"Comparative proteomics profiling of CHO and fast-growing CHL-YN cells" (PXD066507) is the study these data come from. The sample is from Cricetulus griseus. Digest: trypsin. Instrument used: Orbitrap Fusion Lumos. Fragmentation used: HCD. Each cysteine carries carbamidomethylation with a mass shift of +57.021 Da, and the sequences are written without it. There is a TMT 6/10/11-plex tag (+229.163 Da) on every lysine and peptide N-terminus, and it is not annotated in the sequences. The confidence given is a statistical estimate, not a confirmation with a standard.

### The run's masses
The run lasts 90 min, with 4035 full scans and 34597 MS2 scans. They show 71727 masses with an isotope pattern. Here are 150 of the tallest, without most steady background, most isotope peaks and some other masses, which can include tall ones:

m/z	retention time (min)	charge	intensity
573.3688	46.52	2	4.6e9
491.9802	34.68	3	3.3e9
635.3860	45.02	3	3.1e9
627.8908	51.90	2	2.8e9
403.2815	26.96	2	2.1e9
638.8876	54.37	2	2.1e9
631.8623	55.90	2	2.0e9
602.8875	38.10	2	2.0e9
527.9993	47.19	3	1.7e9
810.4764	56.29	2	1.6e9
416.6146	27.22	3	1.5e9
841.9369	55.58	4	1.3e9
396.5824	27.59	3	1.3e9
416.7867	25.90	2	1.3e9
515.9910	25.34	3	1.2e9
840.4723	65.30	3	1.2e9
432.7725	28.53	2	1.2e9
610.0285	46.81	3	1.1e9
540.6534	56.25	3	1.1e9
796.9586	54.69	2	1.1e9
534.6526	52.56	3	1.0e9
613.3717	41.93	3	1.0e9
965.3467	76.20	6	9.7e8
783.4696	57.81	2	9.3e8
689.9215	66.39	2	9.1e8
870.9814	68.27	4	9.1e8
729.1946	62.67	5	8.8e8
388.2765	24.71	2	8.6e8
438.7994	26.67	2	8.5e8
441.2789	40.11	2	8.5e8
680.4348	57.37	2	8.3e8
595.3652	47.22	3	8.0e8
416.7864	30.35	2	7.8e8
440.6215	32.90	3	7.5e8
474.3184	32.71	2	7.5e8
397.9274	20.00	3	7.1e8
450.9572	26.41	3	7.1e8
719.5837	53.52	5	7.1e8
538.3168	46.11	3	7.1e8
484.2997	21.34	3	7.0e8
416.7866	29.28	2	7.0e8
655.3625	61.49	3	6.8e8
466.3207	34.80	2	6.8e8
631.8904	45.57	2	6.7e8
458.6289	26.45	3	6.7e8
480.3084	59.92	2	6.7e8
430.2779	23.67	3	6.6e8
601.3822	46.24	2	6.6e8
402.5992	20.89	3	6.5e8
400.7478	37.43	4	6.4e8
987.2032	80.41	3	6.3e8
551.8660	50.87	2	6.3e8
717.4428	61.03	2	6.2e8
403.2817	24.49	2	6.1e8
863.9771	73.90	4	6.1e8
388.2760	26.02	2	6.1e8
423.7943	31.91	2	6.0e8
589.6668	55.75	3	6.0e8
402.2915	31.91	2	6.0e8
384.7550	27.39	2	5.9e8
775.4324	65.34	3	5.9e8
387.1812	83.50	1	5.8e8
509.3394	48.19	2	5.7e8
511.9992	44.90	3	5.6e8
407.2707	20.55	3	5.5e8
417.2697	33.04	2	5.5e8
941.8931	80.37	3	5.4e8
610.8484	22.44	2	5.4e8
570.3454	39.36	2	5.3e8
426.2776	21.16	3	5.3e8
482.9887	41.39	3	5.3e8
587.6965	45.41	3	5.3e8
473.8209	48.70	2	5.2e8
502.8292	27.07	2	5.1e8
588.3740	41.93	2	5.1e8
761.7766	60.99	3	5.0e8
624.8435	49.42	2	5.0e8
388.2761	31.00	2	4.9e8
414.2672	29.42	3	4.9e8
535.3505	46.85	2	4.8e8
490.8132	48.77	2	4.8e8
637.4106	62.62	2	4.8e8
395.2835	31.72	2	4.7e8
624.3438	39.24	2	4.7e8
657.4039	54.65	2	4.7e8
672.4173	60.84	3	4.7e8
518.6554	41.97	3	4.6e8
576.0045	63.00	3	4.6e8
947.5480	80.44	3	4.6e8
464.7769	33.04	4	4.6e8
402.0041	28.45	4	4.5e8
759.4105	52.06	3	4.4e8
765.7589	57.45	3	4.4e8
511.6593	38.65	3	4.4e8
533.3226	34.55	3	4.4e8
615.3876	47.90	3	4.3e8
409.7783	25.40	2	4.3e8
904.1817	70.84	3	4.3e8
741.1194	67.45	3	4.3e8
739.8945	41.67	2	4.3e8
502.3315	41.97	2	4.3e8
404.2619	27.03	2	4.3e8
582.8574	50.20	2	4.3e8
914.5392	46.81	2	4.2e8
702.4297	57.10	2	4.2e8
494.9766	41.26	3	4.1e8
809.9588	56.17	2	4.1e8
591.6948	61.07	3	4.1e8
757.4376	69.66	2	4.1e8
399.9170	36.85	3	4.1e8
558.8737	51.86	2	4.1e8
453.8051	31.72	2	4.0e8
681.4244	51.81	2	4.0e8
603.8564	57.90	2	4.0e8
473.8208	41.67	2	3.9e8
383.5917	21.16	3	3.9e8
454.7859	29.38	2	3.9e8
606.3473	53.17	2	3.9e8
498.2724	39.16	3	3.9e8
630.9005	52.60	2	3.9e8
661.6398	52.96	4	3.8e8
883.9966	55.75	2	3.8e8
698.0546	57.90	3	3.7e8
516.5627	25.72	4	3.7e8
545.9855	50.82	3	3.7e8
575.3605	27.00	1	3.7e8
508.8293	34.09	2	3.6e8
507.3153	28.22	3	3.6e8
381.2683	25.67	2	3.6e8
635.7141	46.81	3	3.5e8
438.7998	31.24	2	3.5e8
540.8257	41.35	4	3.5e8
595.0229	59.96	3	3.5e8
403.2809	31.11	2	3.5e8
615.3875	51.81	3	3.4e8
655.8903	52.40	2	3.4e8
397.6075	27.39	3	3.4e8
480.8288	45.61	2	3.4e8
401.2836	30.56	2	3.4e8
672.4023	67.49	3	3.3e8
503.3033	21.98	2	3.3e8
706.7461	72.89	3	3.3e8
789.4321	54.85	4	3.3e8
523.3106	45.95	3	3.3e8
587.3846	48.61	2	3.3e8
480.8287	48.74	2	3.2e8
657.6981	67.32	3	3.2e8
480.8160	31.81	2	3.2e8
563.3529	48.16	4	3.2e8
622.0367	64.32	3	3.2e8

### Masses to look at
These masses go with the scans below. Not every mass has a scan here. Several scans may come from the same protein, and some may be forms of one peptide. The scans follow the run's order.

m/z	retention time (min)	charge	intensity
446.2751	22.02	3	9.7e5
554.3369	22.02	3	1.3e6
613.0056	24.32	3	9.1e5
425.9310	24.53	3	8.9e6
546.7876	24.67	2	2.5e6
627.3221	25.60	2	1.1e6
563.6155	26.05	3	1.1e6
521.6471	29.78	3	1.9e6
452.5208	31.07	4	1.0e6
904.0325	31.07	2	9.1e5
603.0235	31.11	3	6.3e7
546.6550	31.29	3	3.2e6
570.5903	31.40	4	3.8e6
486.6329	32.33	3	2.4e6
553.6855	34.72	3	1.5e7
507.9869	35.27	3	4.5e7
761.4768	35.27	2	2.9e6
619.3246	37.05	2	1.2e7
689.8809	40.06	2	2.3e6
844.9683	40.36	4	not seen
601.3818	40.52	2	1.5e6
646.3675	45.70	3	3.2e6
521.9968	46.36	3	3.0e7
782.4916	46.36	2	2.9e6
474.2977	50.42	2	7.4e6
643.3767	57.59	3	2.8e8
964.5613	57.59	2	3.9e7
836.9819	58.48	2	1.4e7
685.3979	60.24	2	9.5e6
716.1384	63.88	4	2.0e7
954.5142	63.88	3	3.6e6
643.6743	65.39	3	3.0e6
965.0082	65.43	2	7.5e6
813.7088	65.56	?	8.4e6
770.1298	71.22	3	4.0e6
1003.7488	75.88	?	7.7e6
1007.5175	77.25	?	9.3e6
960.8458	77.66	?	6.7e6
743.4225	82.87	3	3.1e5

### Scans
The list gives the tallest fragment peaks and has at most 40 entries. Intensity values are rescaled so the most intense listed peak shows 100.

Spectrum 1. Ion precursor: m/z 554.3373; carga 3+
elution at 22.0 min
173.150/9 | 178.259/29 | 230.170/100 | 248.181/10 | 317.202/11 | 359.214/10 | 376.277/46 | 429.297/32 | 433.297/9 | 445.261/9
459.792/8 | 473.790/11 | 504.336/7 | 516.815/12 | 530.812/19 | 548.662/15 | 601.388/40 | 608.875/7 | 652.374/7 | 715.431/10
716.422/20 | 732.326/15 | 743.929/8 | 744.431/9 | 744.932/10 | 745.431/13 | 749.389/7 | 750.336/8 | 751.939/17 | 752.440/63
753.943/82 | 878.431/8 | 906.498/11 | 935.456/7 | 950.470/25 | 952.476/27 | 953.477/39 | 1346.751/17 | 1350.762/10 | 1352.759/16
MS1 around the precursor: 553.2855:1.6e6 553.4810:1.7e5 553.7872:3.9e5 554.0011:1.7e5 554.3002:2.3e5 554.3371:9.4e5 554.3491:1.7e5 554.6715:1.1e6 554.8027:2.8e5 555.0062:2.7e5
Sequence: SQGSKNPQK
Certainty: almost certain
What each peak is:
376.28: y(1) +K
504.34: y(2) +Q
601.39: y(3) +P
715.43: y(4) +N
608.88: y(7)^2 +GSK
317.20: b(1) +S
445.26: b(2) +Q
473.79: b(5)^2 +GSK
530.81: b(6)^2 +N
548.66: precursor-17^3
230.17: cleaved tag

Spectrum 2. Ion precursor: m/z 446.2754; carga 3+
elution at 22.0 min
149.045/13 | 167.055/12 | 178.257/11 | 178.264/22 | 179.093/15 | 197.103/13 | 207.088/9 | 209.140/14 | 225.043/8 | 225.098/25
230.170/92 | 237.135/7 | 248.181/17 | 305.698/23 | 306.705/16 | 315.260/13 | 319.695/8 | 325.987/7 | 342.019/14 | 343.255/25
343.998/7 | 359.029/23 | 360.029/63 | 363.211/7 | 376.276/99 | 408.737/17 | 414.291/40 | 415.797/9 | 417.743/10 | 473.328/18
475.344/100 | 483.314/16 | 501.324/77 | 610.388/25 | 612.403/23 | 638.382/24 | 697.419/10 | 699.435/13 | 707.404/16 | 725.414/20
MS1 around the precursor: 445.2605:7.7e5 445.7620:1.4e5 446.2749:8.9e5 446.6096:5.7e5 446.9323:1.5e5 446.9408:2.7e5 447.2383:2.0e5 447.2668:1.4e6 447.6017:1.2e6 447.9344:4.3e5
Sequence: IASHSHVK
Certainty: almost certain
What each peak is:
376.28: y(1) +K
475.34: y(2) +V
612.40: y(3) +H
306.71: y(3)^2
699.44: y(4) +S
343.26: b(1) +I
414.29: b(2) +A
501.32: b(3) +S
638.38: b(4) +H
319.70: b(4)^2
725.41: b(5) +S
363.21: b(5)^2
483.31: b(3)-18
707.40: b(5)-18
315.26: a(1)
473.33: a(3)
610.39: a(4)
697.42: a(5)
197.10: internal SH-28
207.09: internal SH-18
209.14: internal HV-28
225.10: internal SH
237.14: internal HV
230.17: cleaved tag

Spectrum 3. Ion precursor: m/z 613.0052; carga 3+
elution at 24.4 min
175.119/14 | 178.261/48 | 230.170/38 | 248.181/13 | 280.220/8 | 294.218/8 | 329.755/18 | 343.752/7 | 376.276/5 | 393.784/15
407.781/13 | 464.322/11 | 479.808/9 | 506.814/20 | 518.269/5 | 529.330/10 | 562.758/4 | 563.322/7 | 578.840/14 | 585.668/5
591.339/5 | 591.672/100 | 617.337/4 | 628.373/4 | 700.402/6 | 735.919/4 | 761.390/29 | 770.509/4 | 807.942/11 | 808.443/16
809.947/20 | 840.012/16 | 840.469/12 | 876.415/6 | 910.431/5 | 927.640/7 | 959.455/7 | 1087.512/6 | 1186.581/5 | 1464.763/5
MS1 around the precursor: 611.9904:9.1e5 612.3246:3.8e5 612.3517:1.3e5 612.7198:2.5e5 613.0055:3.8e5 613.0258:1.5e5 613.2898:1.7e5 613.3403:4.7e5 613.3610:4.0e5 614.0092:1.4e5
Sequence: KVQM[+15.9949]DGSVSGAQR
Certainty: almost certain
What each peak is:
175.12: y(1) +R
518.27: y(5)
617.34: y(6) +V
761.39: y(8) +GS
876.42: y(9) +D
294.22: b(1)^2 +K
343.75: b(2)^2 +V
407.78: b(3)^2 +Q
959.46: y(10)-64
1087.51: y(11)-64
1186.58: y(12)-64
591.67: precursor-64^3
230.17: cleaved tag

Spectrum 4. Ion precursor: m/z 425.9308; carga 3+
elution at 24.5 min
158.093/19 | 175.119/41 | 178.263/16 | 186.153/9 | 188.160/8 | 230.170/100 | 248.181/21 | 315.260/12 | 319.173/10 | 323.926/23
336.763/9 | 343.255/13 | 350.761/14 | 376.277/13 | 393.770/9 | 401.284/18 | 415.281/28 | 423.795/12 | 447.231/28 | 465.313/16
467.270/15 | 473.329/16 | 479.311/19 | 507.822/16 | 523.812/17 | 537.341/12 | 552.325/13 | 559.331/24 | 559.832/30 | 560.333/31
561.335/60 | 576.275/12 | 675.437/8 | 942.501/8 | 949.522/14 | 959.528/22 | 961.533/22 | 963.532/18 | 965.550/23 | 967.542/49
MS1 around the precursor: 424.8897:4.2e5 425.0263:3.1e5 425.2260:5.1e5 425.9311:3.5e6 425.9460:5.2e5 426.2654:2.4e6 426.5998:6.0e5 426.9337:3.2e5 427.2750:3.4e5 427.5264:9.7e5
Sequence: LKEQGSR
Certainty: more likely than not
Close rivals: IKEQGSR, less likely
What each peak is for the first candidate:
175.12: y(1) +R
319.17: y(3) +GS
447.23: y(4) +Q
576.28: y(5) +E
467.27: y(6)^2 +K
343.26: b(1) +L
350.76: b(2)^2 +K
415.28: b(3)^2 +E
479.31: b(4)^2 +Q
507.82: b(5)^2 +G
158.09: y(1)-17
315.26: a(1)
230.17: cleaved tag

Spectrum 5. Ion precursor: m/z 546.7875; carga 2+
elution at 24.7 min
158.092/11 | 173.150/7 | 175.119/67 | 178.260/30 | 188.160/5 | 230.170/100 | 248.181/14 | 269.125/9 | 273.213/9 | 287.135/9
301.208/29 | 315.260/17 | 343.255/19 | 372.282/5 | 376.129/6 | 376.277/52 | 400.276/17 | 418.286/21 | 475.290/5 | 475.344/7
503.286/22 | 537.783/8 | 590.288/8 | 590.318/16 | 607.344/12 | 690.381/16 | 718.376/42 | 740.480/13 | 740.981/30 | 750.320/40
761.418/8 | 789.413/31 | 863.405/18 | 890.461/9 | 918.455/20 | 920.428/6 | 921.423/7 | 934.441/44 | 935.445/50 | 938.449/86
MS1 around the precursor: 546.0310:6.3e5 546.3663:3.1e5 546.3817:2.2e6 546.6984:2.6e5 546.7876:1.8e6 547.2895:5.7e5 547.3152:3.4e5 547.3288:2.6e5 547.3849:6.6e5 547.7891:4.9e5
Sequence: ICSQAER
Certainty: almost certain
What each peak is:
175.12: y(1) +R
590.29: y(5)
750.32: y(6) +C
343.26: b(1) +I
503.29: b(2) +C
590.32: b(3) +S
718.38: b(4) +Q
789.41: b(5) +A
918.46: b(6) +E
158.09: y(1)-17
287.14: y(2)-17
315.26: a(1)
475.29: a(2)
690.38: a(4)
761.42: a(5)
890.46: a(6)
537.78: precursor-18^2
376.13: internal CSQ
230.17: cleaved tag

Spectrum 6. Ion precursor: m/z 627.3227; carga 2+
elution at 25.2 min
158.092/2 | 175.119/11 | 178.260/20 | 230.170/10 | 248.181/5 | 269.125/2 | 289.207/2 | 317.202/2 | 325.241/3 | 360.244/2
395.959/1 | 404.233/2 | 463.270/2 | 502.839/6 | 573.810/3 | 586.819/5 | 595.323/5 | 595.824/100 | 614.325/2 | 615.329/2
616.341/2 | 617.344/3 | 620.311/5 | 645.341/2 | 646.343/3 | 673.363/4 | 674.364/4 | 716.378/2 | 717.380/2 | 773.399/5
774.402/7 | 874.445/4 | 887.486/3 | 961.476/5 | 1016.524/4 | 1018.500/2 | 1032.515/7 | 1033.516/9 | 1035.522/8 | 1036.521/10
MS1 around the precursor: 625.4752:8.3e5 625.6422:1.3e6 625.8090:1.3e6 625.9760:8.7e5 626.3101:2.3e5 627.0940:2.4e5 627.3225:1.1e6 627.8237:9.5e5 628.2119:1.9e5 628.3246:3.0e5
Sequence: SSSM[+15.9949]AAGLER
Certainty: highly likely
What each peak is:
175.12: y(1) +R
616.34: y(6)
317.20: b(1) +S
404.23: b(2) +S
158.09: y(1)-17
645.34: b(5)-64
716.38: b(6)-64
773.40: b(7)-64
289.21: a(1)
463.27: a(3)
595.32: precursor-64^2
230.17: cleaved tag

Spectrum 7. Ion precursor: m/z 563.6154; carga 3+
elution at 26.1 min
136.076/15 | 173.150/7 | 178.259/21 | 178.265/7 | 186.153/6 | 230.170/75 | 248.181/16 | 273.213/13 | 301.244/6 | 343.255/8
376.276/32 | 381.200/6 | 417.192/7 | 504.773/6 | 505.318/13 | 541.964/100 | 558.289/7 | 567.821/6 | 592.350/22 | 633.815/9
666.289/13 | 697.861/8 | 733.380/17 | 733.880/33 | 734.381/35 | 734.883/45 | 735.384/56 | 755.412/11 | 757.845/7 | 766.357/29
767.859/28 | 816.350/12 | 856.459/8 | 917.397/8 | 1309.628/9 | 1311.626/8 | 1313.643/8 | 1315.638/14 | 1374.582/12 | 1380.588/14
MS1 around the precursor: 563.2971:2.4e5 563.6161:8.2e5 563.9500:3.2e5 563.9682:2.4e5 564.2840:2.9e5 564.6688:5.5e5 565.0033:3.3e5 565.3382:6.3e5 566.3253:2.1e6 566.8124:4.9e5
Sequence: GCDRDTYSEK
Certainty: almost certain
What each peak is:
376.28: y(1) +K
505.32: y(2) +E
592.35: y(3) +S
755.41: y(4) +Y
856.46: y(5) +T
417.19: b(5)^2
816.35: b(5)-17
917.40: b(6)-17
136.08: immonium Y
230.17: cleaved tag

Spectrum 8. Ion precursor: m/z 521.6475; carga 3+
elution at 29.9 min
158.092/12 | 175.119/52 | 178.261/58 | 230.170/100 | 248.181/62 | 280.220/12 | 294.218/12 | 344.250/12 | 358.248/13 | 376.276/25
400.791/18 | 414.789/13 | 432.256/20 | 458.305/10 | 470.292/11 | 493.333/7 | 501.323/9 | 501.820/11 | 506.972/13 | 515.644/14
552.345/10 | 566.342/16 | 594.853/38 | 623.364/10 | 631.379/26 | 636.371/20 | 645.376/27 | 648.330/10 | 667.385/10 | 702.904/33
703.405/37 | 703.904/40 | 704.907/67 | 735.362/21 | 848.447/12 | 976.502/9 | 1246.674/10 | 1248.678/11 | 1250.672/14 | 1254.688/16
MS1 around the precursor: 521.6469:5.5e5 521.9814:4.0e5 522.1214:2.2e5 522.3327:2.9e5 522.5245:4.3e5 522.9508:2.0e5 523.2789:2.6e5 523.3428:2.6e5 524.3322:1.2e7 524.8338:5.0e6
Sequence: KQLSSEGTVR
Certainty: almost certain
What each peak is:
175.12: y(1) +R
432.26: y(4) +GTV
648.33: y(6) +SE
735.36: y(7) +S
848.45: y(8) +L
976.50: y(9) +Q
294.22: b(1)^2 +K
358.25: b(2)^2 +Q
414.79: b(3)^2 +L
458.31: b(4)^2 +S
501.82: b(5)^2 +S
566.34: b(6)^2 +E
594.85: b(7)^2 +G
645.38: b(8)^2 +T
158.09: y(1)-17
636.37: b(8)-18^2
515.64: precursor-18^3
230.17: cleaved tag

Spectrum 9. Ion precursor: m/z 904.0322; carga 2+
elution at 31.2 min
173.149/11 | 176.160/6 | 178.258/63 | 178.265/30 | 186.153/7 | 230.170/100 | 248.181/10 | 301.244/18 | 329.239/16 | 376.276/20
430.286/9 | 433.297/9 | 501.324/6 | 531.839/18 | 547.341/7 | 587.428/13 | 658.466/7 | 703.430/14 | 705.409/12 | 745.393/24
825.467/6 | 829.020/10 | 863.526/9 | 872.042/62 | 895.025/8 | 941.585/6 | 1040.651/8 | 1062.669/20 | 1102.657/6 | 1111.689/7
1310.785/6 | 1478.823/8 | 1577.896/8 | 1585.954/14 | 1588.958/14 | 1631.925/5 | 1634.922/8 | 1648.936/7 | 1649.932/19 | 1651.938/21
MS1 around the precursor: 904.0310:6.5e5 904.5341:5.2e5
Sequence: VTAEDKGTGNK
Certainty: almost certain
What each peak is:
376.28: y(1) +K
547.34: y(3) +GN
705.41: y(5) +GT
1062.67: y(6) +K
531.84: y(6)^2
1478.82: y(10)
329.24: b(1) +V
430.29: b(2) +T
501.32: b(3) +A
745.39: b(5) +ED
1102.66: b(6) +K
301.24: a(1)
895.03: precursor-18^2
230.17: cleaved tag

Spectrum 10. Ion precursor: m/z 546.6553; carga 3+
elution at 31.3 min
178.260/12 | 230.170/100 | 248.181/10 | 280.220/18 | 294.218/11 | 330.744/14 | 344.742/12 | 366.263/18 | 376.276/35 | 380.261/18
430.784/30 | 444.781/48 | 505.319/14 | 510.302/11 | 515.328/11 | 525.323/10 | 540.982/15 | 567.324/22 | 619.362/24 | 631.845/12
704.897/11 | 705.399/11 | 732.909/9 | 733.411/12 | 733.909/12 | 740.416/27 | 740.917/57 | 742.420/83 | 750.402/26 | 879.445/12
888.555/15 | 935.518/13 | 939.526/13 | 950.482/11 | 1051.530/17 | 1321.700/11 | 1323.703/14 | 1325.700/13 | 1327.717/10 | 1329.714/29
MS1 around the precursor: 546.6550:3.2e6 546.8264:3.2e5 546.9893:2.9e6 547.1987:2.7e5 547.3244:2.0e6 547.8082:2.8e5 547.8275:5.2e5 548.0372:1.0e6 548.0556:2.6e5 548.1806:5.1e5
Sequence: KTAEMNEK
Certainty: almost certain
What each peak is:
376.28: y(1) +K
505.32: y(2) +E
619.36: y(3) +N
750.40: y(4) +M
879.45: y(5) +E
950.48: y(6) +A
1051.53: y(7) +T
294.22: b(1)^2 +K
344.74: b(2)^2 +T
380.26: b(3)^2 +A
888.56: b(4) +E
444.78: b(4)^2
510.30: b(5)^2 +M
567.32: b(6)^2 +N
631.85: b(7)^2 +E
540.98: precursor-17^3
230.17: cleaved tag

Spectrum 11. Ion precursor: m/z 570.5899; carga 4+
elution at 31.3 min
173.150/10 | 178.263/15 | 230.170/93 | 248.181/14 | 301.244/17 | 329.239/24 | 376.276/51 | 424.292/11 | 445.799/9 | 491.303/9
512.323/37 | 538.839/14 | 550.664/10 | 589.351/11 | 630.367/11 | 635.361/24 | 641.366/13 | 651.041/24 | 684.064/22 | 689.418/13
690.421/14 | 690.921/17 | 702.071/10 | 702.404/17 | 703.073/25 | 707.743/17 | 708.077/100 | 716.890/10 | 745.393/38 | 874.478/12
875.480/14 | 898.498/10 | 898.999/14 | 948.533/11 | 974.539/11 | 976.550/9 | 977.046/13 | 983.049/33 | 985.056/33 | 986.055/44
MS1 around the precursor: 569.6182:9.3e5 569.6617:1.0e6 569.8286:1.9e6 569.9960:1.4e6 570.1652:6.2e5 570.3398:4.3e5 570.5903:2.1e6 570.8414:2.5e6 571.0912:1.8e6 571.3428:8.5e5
Relative to scan 9, this peptide measures about 472.28 Da heavier. Shared peaks include scan 9's b(1), b(5) and y(1).
Sequence: VTAEDKGTGNKN[+0.9840]K
Certainty: about even
Close rivals: VTAEDKGTGN[+0.9840]KNK, about even
What each peak is for the first candidate:
376.28: y(1) +K
491.30: y(2) +N[+0.9840]
589.35: y(7)^2
512.32: y(8)^3 +K
550.66: y(9)^3 +D
651.04: y(12)^3 +TAE
329.24: b(1) +V
630.37: b(4) +TAE
745.39: b(5) +D
635.36: b(12)^3
301.24: a(1)
230.17: cleaved tag

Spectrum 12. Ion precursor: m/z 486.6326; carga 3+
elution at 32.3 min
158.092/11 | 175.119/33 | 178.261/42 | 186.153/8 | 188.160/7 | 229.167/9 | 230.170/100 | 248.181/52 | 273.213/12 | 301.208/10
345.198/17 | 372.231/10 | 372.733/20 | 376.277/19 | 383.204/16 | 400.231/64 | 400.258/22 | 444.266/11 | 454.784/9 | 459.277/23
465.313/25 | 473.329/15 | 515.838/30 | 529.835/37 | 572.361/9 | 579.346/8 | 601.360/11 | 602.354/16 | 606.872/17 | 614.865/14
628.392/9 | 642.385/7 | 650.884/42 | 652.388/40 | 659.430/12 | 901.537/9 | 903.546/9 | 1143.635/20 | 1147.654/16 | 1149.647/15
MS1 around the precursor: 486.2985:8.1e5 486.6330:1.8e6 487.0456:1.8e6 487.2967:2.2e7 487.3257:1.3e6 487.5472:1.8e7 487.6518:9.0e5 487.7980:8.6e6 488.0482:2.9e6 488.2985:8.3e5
Sequence: AASLKEPGAR
Certainty: almost certain
What each peak is:
175.12: y(1) +R
400.23: y(4) +PGA
579.35: y(9)^2
301.21: b(1) +A
459.28: b(3) +AS
572.36: b(4) +L
465.31: b(5)^2 +K
529.84: b(6)^2 +E
606.87: b(8)^2 +PG
642.39: b(9)^2 +A
158.09: y(1)-17
383.20: y(4)-17
273.21: a(1)
230.17: cleaved tag

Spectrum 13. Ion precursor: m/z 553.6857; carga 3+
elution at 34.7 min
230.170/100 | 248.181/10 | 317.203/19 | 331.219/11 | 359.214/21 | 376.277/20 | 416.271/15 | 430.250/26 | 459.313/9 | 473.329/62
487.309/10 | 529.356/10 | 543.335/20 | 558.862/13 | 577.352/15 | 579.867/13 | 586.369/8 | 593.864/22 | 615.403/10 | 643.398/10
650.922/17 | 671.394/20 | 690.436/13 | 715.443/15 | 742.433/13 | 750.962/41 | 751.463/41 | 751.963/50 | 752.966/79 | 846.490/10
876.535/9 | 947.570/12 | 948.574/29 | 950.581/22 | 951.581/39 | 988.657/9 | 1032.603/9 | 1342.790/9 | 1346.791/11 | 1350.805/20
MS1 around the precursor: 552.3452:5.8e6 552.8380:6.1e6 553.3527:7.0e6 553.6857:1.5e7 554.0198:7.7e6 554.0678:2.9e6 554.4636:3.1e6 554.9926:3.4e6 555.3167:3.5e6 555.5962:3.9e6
Sequence: EAIQASKPK
Certainty: almost certain
What each peak is:
376.28: y(1) +K
473.33: y(2) +P
459.31: y(4)^2 +SK
988.66: y(5) +A
558.86: y(6)^2 +Q
615.40: y(7)^2 +I
650.92: y(8)^2 +A
359.21: b(1) +E
430.25: b(2) +A
543.34: b(3) +I
671.39: b(4) +Q
742.43: b(5) +A
593.86: b(7)^2 +SK
331.22: a(1)
643.40: a(4)
230.17: cleaved tag

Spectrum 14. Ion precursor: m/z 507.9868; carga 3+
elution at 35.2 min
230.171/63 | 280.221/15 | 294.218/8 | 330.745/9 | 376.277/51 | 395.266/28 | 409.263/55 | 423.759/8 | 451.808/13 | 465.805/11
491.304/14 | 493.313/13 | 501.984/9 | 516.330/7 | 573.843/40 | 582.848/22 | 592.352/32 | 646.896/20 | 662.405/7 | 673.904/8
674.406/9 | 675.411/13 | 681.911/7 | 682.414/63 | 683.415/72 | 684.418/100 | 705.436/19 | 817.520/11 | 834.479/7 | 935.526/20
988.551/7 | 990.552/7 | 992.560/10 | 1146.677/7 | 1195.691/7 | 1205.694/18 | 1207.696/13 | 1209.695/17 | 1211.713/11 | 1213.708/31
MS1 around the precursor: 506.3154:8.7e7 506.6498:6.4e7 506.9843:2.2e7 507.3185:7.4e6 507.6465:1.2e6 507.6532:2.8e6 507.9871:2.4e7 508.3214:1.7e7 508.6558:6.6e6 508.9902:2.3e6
Sequence: KTEITDK
Certainty: almost certain
What each peak is:
376.28: y(1) +K
491.30: y(2) +D
592.35: y(3) +T
705.44: y(4) +I
834.48: y(5) +E
935.53: y(6) +T
294.22: b(1)^2 +K
817.52: b(3) +TE
409.26: b(3)^2
465.81: b(4)^2 +I
516.33: b(5)^2 +T
1146.68: b(6) +D
573.84: b(6)^2
501.98: precursor-18^3
230.17: cleaved tag

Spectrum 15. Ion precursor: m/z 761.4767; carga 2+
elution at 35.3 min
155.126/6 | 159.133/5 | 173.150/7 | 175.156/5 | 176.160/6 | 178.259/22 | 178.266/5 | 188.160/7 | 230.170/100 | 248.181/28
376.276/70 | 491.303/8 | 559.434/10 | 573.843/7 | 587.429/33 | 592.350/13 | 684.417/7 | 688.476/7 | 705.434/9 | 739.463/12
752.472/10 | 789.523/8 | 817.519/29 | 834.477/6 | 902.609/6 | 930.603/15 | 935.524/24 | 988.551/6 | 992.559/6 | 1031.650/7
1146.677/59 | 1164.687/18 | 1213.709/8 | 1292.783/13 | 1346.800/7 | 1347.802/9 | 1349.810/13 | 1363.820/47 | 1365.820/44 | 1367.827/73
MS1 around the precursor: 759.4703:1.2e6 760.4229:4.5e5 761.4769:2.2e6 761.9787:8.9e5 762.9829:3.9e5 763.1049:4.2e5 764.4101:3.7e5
Same neutral mass as scan 14, in a different charge state and at about the same time. The peaks in common include that scan's b(6), b(6)^2, y(1), y(2), y(3), y(4), y(5) and y(6).
Sequence: KTEITDK
Certainty: almost certain
What each peak is:
376.28: y(1) +K
491.30: y(2) +D
592.35: y(3) +T
705.43: y(4) +I
834.48: y(5) +E
935.52: y(6) +T
587.43: b(1) +K
688.48: b(2) +T
817.52: b(3) +E
930.60: b(4) +I
1031.65: b(5) +T
1146.68: b(6) +D
573.84: b(6)^2
559.43: a(1)
789.52: a(3)
902.61: a(4)
752.47: precursor-18^2
230.17: cleaved tag

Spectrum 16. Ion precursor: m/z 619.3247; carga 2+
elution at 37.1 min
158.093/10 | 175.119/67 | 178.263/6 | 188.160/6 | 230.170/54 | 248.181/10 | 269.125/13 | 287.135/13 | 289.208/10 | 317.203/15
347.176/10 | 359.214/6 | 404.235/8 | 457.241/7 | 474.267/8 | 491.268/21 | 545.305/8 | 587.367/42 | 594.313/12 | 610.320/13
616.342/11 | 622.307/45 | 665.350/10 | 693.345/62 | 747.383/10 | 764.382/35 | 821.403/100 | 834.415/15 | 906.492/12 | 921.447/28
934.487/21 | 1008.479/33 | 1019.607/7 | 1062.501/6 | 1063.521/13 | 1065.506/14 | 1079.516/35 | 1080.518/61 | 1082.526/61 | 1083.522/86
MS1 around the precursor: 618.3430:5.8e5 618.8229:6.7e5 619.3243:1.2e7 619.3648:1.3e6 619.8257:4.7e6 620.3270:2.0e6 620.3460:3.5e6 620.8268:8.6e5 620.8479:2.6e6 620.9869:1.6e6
Relative to scan 6, this peptide measures about 16.00 Da lighter. The peaks in common include that scan's b(1), b(2), y(1) and y(6).
Sequence: SSSMAAGLER
Certainty: almost certain
What each peak is:
175.12: y(1) +R
474.27: y(4) +GLE
545.31: y(5) +A
616.34: y(6) +A
747.38: y(7) +M
834.42: y(8) +S
921.45: y(9) +S
317.20: b(1) +S
404.24: b(2) +S
491.27: b(3) +S
622.31: b(4) +M
693.35: b(5) +A
764.38: b(6) +A
821.40: b(7) +G
934.49: b(8) +L
1063.52: b(9) +E
158.09: y(1)-17
287.14: y(2)-17
457.24: y(4)-17
289.21: a(1)
594.31: a(4)
665.35: a(5)
906.49: a(8)
610.32: precursor-18^2
230.17: cleaved tag

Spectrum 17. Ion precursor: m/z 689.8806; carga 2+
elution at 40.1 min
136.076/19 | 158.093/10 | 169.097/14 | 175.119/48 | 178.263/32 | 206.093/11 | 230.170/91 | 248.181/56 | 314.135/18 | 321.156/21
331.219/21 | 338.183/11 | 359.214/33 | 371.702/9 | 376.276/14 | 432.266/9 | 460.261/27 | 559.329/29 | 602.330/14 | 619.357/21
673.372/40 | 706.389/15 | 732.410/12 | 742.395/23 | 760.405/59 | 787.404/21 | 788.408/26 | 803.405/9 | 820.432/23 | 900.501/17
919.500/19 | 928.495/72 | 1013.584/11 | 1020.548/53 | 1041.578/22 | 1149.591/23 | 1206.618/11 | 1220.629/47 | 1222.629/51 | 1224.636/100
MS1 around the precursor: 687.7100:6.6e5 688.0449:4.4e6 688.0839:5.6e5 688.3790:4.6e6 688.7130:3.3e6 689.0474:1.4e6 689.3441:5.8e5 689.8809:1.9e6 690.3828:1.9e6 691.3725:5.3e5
Sequence: ETVNSPAIYR
Certainty: almost certain
What each peak is:
175.12: y(1) +R
338.18: y(2) +Y
619.36: y(5) +PAI
706.39: y(6) +S
820.43: y(7) +N
919.50: y(8) +V
1020.55: y(9) +T
359.21: b(1) +E
460.26: b(2) +T
559.33: b(3) +V
673.37: b(4) +N
760.41: b(5) +S
928.50: b(7) +PA
1041.58: b(8) +I
158.09: y(1)-17
321.16: y(2)-17
602.33: y(5)-17
803.41: y(7)-17
742.40: b(5)-18
331.22: a(1)
432.27: a(2)
732.41: a(5)
900.50: a(7)
1013.58: a(8)
169.10: internal PA
136.08: immonium Y
230.17: cleaved tag

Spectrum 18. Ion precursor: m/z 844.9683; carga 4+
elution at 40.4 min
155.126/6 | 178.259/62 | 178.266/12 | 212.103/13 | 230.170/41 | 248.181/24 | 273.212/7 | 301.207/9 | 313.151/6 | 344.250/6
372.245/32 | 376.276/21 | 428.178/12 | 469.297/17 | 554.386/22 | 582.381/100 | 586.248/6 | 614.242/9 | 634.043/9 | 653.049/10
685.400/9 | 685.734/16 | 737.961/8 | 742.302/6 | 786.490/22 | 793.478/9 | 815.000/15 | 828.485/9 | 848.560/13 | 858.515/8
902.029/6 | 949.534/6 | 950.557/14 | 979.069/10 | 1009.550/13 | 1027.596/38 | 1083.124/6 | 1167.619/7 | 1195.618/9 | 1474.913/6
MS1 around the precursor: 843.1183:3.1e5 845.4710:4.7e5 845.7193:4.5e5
Sequence: AAPLPNTDGEQPGPSSGPPGKDKDK
Certainty: almost certain
What each peak is:
376.28: y(1) +K
848.56: y(3) +KD
1474.91: y(7)
737.96: y(7)^2
786.49: y(8)^2 +P
815.00: y(9)^2 +G
858.52: y(10)^2 +S
902.03: y(11)^2 +S
950.56: y(12)^2 +P
634.04: y(12)^3
979.07: y(13)^2 +G
653.05: y(13)^3
1027.60: y(14)^2 +P
685.40: y(14)^3
301.21: b(1) +A
372.25: b(2) +A
469.30: b(3) +P
582.38: b(4) +L
793.48: b(6) +PN
1009.55: b(8) +TD
1195.62: b(10) +GE
273.21: a(1)
344.25: a(2)
554.39: a(4)
1167.62: a(10)
212.10: internal PN
313.15: internal PNT
428.18: internal PNTD
614.24: internal PNTDGE
230.17: cleaved tag
685.73: y(14)^3 iso1

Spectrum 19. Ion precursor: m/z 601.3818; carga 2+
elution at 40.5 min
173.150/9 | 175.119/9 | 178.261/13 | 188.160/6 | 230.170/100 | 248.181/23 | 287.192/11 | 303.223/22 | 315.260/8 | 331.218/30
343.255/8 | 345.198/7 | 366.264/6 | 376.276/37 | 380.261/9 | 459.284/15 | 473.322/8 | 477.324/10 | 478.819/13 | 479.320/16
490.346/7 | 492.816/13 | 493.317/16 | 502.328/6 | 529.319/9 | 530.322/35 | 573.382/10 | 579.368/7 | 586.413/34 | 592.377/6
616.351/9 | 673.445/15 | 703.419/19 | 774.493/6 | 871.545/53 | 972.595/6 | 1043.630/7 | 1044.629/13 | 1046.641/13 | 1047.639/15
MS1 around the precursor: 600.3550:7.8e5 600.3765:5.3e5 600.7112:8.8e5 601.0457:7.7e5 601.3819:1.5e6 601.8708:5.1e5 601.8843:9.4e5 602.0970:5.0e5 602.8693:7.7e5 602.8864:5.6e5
Sequence: TPTSPLK
Certainty: almost certain
What each peak is:
376.28: y(1) +K
586.41: y(3) +PL
673.45: y(4) +S
774.49: y(5) +T
871.55: y(6) +P
331.22: b(1) +T
529.32: b(3) +PT
616.35: b(4) +S
303.22: a(1)
592.38: precursor-18^2
230.17: cleaved tag

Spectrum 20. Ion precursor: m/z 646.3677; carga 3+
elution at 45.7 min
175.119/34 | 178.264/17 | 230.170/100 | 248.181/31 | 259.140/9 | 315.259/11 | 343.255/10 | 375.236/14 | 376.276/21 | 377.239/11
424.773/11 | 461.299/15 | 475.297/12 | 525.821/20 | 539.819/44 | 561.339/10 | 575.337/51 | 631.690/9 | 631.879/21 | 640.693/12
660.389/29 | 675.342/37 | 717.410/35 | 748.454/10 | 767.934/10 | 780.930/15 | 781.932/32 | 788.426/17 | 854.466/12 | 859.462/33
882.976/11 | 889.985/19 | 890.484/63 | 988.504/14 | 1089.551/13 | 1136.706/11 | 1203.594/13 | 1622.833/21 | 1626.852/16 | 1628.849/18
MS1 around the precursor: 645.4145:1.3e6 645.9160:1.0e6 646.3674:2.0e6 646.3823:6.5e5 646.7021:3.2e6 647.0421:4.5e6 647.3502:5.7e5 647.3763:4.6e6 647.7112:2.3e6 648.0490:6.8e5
Sequence: FKNTEAIGNEVTR
Certainty: almost certain
What each peak is:
175.12: y(1) +R
375.24: y(3) +VT
675.34: y(6) +GNE
788.43: y(7) +I
859.46: y(8) +A
988.50: y(9) +E
1089.55: y(10) +T
1203.59: y(11) +N
780.93: y(12)^2 +K
377.24: b(1) +F
424.77: b(3)^2 +KN
475.30: b(4)^2 +T
539.82: b(5)^2 +E
575.34: b(6)^2 +A
631.88: b(7)^2 +I
660.39: b(8)^2 +G
717.41: b(9)^2 +N
781.93: b(10)^2 +E
259.14: y(2)-17
640.69: precursor-17^3
230.17: cleaved tag

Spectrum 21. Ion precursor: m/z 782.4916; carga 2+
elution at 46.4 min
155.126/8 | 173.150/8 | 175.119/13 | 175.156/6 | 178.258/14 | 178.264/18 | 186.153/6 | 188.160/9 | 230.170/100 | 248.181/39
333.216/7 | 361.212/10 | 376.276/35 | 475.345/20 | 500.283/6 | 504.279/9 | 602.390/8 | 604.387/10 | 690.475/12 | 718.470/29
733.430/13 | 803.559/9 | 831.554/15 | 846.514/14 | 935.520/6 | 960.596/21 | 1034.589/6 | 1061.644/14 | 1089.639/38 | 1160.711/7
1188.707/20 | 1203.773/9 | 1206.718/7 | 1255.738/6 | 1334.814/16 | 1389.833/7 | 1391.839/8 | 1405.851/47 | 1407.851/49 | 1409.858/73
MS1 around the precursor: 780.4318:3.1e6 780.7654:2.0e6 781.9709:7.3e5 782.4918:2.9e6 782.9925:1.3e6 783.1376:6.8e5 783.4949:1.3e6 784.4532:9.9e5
Sequence: MKIEEVK
Certainty: almost certain
What each peak is:
376.28: y(1) +K
475.35: y(2) +V
604.39: y(3) +E
733.43: y(4) +E
846.51: y(5) +I
1203.77: y(6) +K
602.39: y(6)^2
361.21: b(1) +M
718.47: b(2) +K
831.55: b(3) +I
960.60: b(4) +E
1089.64: b(5) +E
1188.71: b(6) +V
333.22: a(1)
690.48: a(2)
803.56: a(3)
1061.64: a(5)
1160.71: a(6)
230.17: cleaved tag

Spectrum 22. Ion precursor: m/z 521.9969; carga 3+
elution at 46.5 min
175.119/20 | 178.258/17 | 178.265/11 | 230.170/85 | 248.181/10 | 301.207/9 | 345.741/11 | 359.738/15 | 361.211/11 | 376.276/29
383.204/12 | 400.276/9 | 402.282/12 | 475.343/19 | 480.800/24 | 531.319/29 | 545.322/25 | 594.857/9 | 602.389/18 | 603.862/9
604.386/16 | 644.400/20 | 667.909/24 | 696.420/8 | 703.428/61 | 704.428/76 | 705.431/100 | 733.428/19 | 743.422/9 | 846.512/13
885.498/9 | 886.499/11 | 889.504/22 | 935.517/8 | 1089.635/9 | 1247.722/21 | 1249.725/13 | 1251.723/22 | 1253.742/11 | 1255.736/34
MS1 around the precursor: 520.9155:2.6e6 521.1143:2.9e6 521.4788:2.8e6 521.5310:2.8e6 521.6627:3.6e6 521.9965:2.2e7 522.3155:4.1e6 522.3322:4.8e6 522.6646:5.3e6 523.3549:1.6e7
Same neutral mass as scan 21, at another charge and at about the same time. Recurring here: scan 21's b(1), b(5), y(1), y(2), y(3), y(4), y(5) and y(6)^2.
Sequence: MKIEEVK
Certainty: almost certain
What each peak is:
376.28: y(1) +K
475.34: y(2) +V
604.39: y(3) +E
733.43: y(4) +E
846.51: y(5) +I
602.39: y(6)^2 +K
361.21: b(1) +M
359.74: b(2)^2 +K
480.80: b(4)^2 +IE
1089.64: b(5) +E
545.32: b(5)^2
594.86: b(6)^2 +V
230.17: cleaved tag

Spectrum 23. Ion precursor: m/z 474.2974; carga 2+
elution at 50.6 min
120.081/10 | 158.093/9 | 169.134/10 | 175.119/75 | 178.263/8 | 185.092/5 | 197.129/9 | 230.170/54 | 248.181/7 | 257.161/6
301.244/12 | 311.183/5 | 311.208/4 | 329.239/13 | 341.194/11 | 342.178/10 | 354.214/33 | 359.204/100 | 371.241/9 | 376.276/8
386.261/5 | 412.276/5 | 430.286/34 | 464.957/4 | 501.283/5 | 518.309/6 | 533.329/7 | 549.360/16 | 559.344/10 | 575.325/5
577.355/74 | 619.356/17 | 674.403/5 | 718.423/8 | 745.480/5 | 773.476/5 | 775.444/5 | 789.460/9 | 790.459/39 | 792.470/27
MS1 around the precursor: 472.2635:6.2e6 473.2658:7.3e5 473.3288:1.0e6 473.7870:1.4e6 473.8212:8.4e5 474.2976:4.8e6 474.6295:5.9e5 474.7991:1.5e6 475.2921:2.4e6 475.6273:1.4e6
Sequence: no confident match

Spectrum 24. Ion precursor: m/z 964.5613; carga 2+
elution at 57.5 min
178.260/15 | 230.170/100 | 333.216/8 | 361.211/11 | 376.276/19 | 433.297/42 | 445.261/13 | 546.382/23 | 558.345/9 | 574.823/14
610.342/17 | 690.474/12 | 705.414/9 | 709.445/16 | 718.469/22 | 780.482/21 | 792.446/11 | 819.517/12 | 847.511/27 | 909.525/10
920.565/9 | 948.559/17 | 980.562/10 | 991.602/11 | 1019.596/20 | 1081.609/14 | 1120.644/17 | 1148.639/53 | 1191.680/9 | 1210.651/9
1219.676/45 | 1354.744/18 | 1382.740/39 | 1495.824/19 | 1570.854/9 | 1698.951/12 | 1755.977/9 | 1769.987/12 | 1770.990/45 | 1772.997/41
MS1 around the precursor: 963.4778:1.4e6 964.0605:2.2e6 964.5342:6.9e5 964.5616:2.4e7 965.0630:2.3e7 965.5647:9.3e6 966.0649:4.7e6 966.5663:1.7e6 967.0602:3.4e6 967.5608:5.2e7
Sequence: MKETAEAYLGK
Certainty: almost certain
What each peak is:
376.28: y(1) +K
433.30: y(2) +G
546.38: y(3) +L
709.45: y(4) +Y
780.48: y(5) +A
909.53: y(6) +E
980.56: y(7) +A
1081.61: y(8) +T
1210.65: y(9) +E
361.21: b(1) +M
718.47: b(2) +K
847.51: b(3) +E
948.56: b(4) +T
1019.60: b(5) +A
1148.64: b(6) +E
574.82: b(6)^2
1219.68: b(7) +A
610.34: b(7)^2
1382.74: b(8) +Y
1495.82: b(9) +L
333.22: a(1)
690.47: a(2)
819.52: a(3)
920.57: a(4)
991.60: a(5)
1120.64: a(6)
1191.68: a(7)
1354.74: a(8)
230.17: cleaved tag

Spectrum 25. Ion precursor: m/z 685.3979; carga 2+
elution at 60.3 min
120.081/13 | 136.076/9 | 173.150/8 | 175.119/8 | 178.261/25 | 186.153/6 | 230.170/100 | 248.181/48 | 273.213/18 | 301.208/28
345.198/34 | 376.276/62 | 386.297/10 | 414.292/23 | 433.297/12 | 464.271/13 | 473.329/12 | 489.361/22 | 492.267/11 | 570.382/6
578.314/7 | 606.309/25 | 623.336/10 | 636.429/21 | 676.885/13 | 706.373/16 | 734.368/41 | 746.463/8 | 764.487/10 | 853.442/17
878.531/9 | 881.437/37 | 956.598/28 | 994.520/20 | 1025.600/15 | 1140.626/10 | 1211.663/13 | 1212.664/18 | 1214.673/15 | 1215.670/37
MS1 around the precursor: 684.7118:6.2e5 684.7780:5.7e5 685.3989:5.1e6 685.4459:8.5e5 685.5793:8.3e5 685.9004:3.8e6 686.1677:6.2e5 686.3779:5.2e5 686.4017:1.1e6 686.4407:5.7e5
Sequence: DFNQFIK
Certainty: almost certain
What each peak is:
376.28: y(1) +K
489.36: y(2) +I
636.43: y(3) +F
764.49: y(4) +Q
878.53: y(5) +N
1025.60: y(6) +F
345.20: b(1) +D
492.27: b(2) +F
606.31: b(3) +N
734.37: b(4) +Q
881.44: b(5) +F
994.52: b(6) +I
464.27: a(2)
578.31: a(3)
706.37: a(4)
853.44: a(5)
676.89: precursor-17^2
120.08: immonium F
230.17: cleaved tag

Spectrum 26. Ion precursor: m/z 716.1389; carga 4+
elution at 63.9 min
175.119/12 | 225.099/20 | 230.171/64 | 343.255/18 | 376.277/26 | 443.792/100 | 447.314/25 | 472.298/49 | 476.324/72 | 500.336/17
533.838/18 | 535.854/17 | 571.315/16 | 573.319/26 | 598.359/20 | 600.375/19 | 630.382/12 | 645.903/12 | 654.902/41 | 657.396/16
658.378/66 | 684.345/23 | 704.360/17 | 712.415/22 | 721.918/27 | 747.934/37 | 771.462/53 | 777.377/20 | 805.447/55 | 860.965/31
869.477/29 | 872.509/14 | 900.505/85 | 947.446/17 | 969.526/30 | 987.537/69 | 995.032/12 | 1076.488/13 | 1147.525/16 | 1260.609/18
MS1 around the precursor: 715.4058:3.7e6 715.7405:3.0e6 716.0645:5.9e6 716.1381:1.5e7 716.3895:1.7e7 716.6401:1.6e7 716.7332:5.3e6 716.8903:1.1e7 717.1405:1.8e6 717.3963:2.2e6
Sequence: IEWLESHQDADIEDFKAK
Certainty: almost certain
What each peak is:
376.28: y(1) +K
447.31: y(2) +A
476.32: y(4)^2 +FK
533.84: y(5)^2 +D
598.36: y(6)^2 +E
654.90: y(7)^2 +I
712.42: y(8)^2 +D
747.93: y(9)^2 +A
805.45: y(10)^2 +D
869.48: y(11)^2 +Q
343.26: b(1) +I
472.30: b(2) +E
658.38: b(3) +W
771.46: b(4) +L
900.51: b(5) +E
987.54: b(6) +S
684.35: b(9)^2 +HQD
777.38: b(11)^2 +AD
860.97: y(11)-17^2
969.53: b(6)-18
947.45: b(14)-17^2
630.38: a(3)
872.51: a(5)
225.10: internal SH
230.17: cleaved tag

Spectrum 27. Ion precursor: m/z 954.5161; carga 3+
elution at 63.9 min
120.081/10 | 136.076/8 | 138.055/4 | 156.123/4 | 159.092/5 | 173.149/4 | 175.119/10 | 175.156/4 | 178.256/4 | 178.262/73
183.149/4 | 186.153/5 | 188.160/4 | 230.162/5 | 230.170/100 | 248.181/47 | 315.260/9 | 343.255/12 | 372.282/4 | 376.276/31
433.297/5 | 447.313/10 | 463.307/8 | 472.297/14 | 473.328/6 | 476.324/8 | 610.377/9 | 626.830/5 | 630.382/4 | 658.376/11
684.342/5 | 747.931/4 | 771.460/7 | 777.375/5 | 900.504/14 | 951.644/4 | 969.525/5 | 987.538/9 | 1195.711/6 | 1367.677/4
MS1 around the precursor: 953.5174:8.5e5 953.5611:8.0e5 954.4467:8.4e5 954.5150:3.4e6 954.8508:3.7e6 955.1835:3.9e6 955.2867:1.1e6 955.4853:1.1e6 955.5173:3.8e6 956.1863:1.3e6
The same neutral mass as scan 26, at another charge and at about the same time. The peaks in common include that scan's b(5), b(6), b(9)^2, b(11)^2, y(1), y(2), y(4)^2 and y(9)^2.
Sequence: IEWLESHQDADIEDFKAK
Certainty: almost certain
What each peak is:
376.28: y(1) +K
447.31: y(2) +A
951.64: y(4) +FK
476.32: y(4)^2
1195.71: y(6) +ED
747.93: y(9)^2 +ADI
343.26: b(1) +I
472.30: b(2) +E
658.38: b(3) +W
771.46: b(4) +L
900.50: b(5) +E
987.54: b(6) +S
626.83: b(8)^2 +HQ
1367.68: b(9) +D
684.34: b(9)^2
777.38: b(11)^2 +AD
969.53: b(6)-18
315.26: a(1)
630.38: a(3)
120.08: immonium F
159.09: immonium W
230.17: cleaved tag

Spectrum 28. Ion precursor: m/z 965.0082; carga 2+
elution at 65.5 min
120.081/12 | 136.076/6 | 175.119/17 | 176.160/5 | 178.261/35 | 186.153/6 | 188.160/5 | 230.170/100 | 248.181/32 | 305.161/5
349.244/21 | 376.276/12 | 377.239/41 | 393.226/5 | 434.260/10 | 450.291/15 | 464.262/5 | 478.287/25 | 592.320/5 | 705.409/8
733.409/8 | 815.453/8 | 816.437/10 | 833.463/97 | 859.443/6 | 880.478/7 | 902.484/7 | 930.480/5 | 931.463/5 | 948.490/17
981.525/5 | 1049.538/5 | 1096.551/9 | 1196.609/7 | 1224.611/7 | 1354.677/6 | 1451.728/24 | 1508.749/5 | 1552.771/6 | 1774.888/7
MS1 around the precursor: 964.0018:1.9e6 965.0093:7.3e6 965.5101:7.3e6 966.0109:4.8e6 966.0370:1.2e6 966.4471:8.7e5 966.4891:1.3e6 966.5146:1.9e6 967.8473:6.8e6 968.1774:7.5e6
Sequence: FTPGTFTN[+0.9840]QIQAAFR
Certainty: almost certain
What each peak is:
175.12: y(1) +R
393.23: y(3) +AF
464.26: y(4) +A
592.32: y(5) +Q
705.41: y(6) +I
833.46: y(7) +Q
948.49: y(8) +N[+0.9840]
1049.54: y(9) +T
1196.61: y(10) +F
1354.68: y(12) +GT
1451.73: y(13) +P
1552.77: y(14) +T
377.24: b(1) +F
478.29: b(2) +T
733.41: b(5) +PGT
880.48: b(6) +F
981.53: b(7) +T
1096.55: b(8) +N[+0.9840]
1224.61: b(9) +Q
305.16: y(2)-17
816.44: y(7)-17
931.46: y(8)-17
349.24: a(1)
450.29: a(2)
120.08: immonium F
230.17: cleaved tag

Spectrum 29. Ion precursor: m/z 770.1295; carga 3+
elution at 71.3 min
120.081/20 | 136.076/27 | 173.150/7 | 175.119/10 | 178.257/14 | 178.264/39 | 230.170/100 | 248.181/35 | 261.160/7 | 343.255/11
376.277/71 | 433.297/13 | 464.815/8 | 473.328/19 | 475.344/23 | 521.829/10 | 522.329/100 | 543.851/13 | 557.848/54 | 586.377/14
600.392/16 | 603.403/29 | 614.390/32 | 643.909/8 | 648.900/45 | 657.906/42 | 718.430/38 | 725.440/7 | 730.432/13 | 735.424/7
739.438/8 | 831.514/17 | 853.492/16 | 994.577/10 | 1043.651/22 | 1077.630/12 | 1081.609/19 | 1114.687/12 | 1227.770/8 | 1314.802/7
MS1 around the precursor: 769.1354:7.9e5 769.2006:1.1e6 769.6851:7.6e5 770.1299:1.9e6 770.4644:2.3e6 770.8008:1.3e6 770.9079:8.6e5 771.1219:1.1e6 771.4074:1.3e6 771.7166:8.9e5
Sequence: LKVEDALSYLDQVK
Certainty: almost certain
What each peak is:
376.28: y(1) +K
475.34: y(2) +V
603.40: y(3) +Q
718.43: y(4) +D
831.51: y(5) +L
994.58: y(6) +Y
1081.61: y(7) +S
343.26: b(1) +L
464.82: b(4)^2 +KVE
1043.65: b(5) +D
522.33: b(5)^2
1114.69: b(6) +A
557.85: b(6)^2
1227.77: b(7) +L
614.39: b(7)^2
1314.80: b(8) +S
657.91: b(8)^2
739.44: b(9)^2 +Y
853.49: b(11)^2 +LD
586.38: y(3)-17
648.90: b(8)-18^2
730.43: b(9)-18^2
136.08: immonium Y
230.17: cleaved tag

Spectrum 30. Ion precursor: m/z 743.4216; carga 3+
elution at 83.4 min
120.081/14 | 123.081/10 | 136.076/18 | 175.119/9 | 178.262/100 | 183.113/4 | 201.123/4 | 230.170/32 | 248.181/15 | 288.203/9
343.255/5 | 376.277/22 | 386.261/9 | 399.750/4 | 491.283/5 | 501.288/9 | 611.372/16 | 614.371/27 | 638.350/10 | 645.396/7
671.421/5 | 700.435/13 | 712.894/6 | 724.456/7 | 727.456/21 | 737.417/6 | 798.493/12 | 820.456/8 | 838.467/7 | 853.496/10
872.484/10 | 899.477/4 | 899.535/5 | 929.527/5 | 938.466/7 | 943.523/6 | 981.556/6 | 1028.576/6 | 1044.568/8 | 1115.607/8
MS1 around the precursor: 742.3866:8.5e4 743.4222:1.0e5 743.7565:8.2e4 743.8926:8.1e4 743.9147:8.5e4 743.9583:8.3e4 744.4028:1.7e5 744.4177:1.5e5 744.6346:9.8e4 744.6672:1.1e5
Sequence: GVPQIEVTFEIDVNGILR
Certainty: almost certain
What each peak is:
175.12: y(1) +R
288.20: y(2) +L
671.42: y(6)
899.54: y(8) +ID
1028.58: y(9) +E
386.26: b(2) +GV
611.37: b(4) +PQ
724.46: b(5) +I
853.50: b(6) +E
737.42: precursor-18^3
120.08: immonium F
230.17: cleaved tag
Likely co-fragmented peptide: AAELIANSLATAGDGLIELR (3+), giving b(3) 501.29, b(4) 614.37, y(6) 700.44, b(5) 727.46, b(6) 798.49, y(8) 872.48, y(9) 943.52, y(10) 1044.57, y(11) 1115.61

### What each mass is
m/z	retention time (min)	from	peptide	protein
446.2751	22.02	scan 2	IASHSHVK	Ruvbl1
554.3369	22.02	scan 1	SQGSKNPQK	BAIAP2
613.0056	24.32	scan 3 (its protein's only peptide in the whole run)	KVQM[+15.9949]DGSVSGAQR	Ppfia1 (rests on one peptide)
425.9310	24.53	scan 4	LKEQGSR (I or L uncertain)	Smarca5
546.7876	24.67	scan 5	ICSQAER	Sin3a
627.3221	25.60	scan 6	SSSM[+15.9949]AAGLER	BAIAP2
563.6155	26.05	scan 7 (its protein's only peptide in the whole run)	GCDRDTYSEK	Clstn1 (rests on one peptide)
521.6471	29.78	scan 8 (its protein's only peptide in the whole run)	KQLSSEGTVR	Mkrn2 (rests on one peptide)
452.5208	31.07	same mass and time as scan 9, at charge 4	VTAEDKGTGNK	HSPA5
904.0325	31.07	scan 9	VTAEDKGTGNK	HSPA5
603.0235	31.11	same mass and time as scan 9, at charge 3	VTAEDKGTGNK	HSPA5
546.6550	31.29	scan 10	KTAEMNEK	Smarca5
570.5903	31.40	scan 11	VTAEDKGTGNKN[+0.9840]K (site uncertain)	HSPA5
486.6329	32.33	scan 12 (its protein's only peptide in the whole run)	AASLKEPGAR	Sh3bp1 (rests on one peptide)
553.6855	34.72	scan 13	EAIQASKPK	U3 small nucleolar RNA-associated protein 14-like A (G3H3X5)
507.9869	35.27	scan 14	KTEITDK	Ruvbl1
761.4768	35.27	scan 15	KTEITDK	Ruvbl1
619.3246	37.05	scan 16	SSSMAAGLER	BAIAP2
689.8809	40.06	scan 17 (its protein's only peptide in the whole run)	ETVNSPAIYR	Utp11 (rests on one peptide)
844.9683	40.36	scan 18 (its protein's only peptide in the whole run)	AAPLPNTDGEQPGPSSGPPGKDKDK	Nosip (rests on one peptide)
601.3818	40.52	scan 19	TPTSPLK	Smarca5
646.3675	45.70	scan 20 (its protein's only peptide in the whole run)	FKNTEAIGNEVTR	Pi4ka (rests on one peptide)
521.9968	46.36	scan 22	MKIEEVK	Ruvbl1
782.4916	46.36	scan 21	MKIEEVK	Ruvbl1
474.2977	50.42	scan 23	no label	-
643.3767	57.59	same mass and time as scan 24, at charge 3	MKETAEAYLGK	HSPA5
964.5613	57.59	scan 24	MKETAEAYLGK	HSPA5
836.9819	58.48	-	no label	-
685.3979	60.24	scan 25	DFNQFIK	Smarca5
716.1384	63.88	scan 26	IEWLESHQDADIEDFKAK	HSPA5
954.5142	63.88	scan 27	IEWLESHQDADIEDFKAK	HSPA5
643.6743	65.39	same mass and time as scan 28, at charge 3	FTPGTFTN[+0.9840]QIQAAFR	Rpsa
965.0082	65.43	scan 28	FTPGTFTN[+0.9840]QIQAAFR	Rpsa
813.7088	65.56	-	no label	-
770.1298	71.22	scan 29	LKVEDALSYLDQVK	Sin3a
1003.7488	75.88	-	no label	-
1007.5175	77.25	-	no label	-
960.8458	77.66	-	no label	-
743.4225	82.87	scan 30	GVPQIEVTFEIDVNGILR	HSPA5

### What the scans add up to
- Scans 1, 6 and 16: 2 peptides of BAR/IMD domain-containing adapter protein 2 (BAIAP2, Q60437). These scans cover residues 148-156 and 365-374 of its 521 residues.
- Scans 2, 14, 15, 21 and 22: 3 peptides of RuvB-like helicase (Ruvbl1, G3HIC5). These scans cover residues 1-7, 15-22 and 268-274 of its 456 residues.
- Scans 4, 10, 19 and 25: 4 peptides of SWI/SNF-related matrix-associated actin-dependent regulator of chromatin subfamily A member 5 isoform X2 (Smarca5, A0A9J7JHL2). These scans cover residues 121-127, 503-509, 692-699 and 857-863 of its 1060 residues.
- Scans 5 and 29: 2 peptides of Paired amphipathic helix protein Sin3a (Sin3a, G3H0F0). These scans cover residues 121-134 and 910-916 of its 1274 residues.
- Scans 9, 11, 24, 26, 27 and 30: 5 peptides of Endoplasmic reticulum chaperone BiP (HSPA5, G3I8R9). These scans cover residues 153-163, 493-523 and 602-619 of its 654 residues.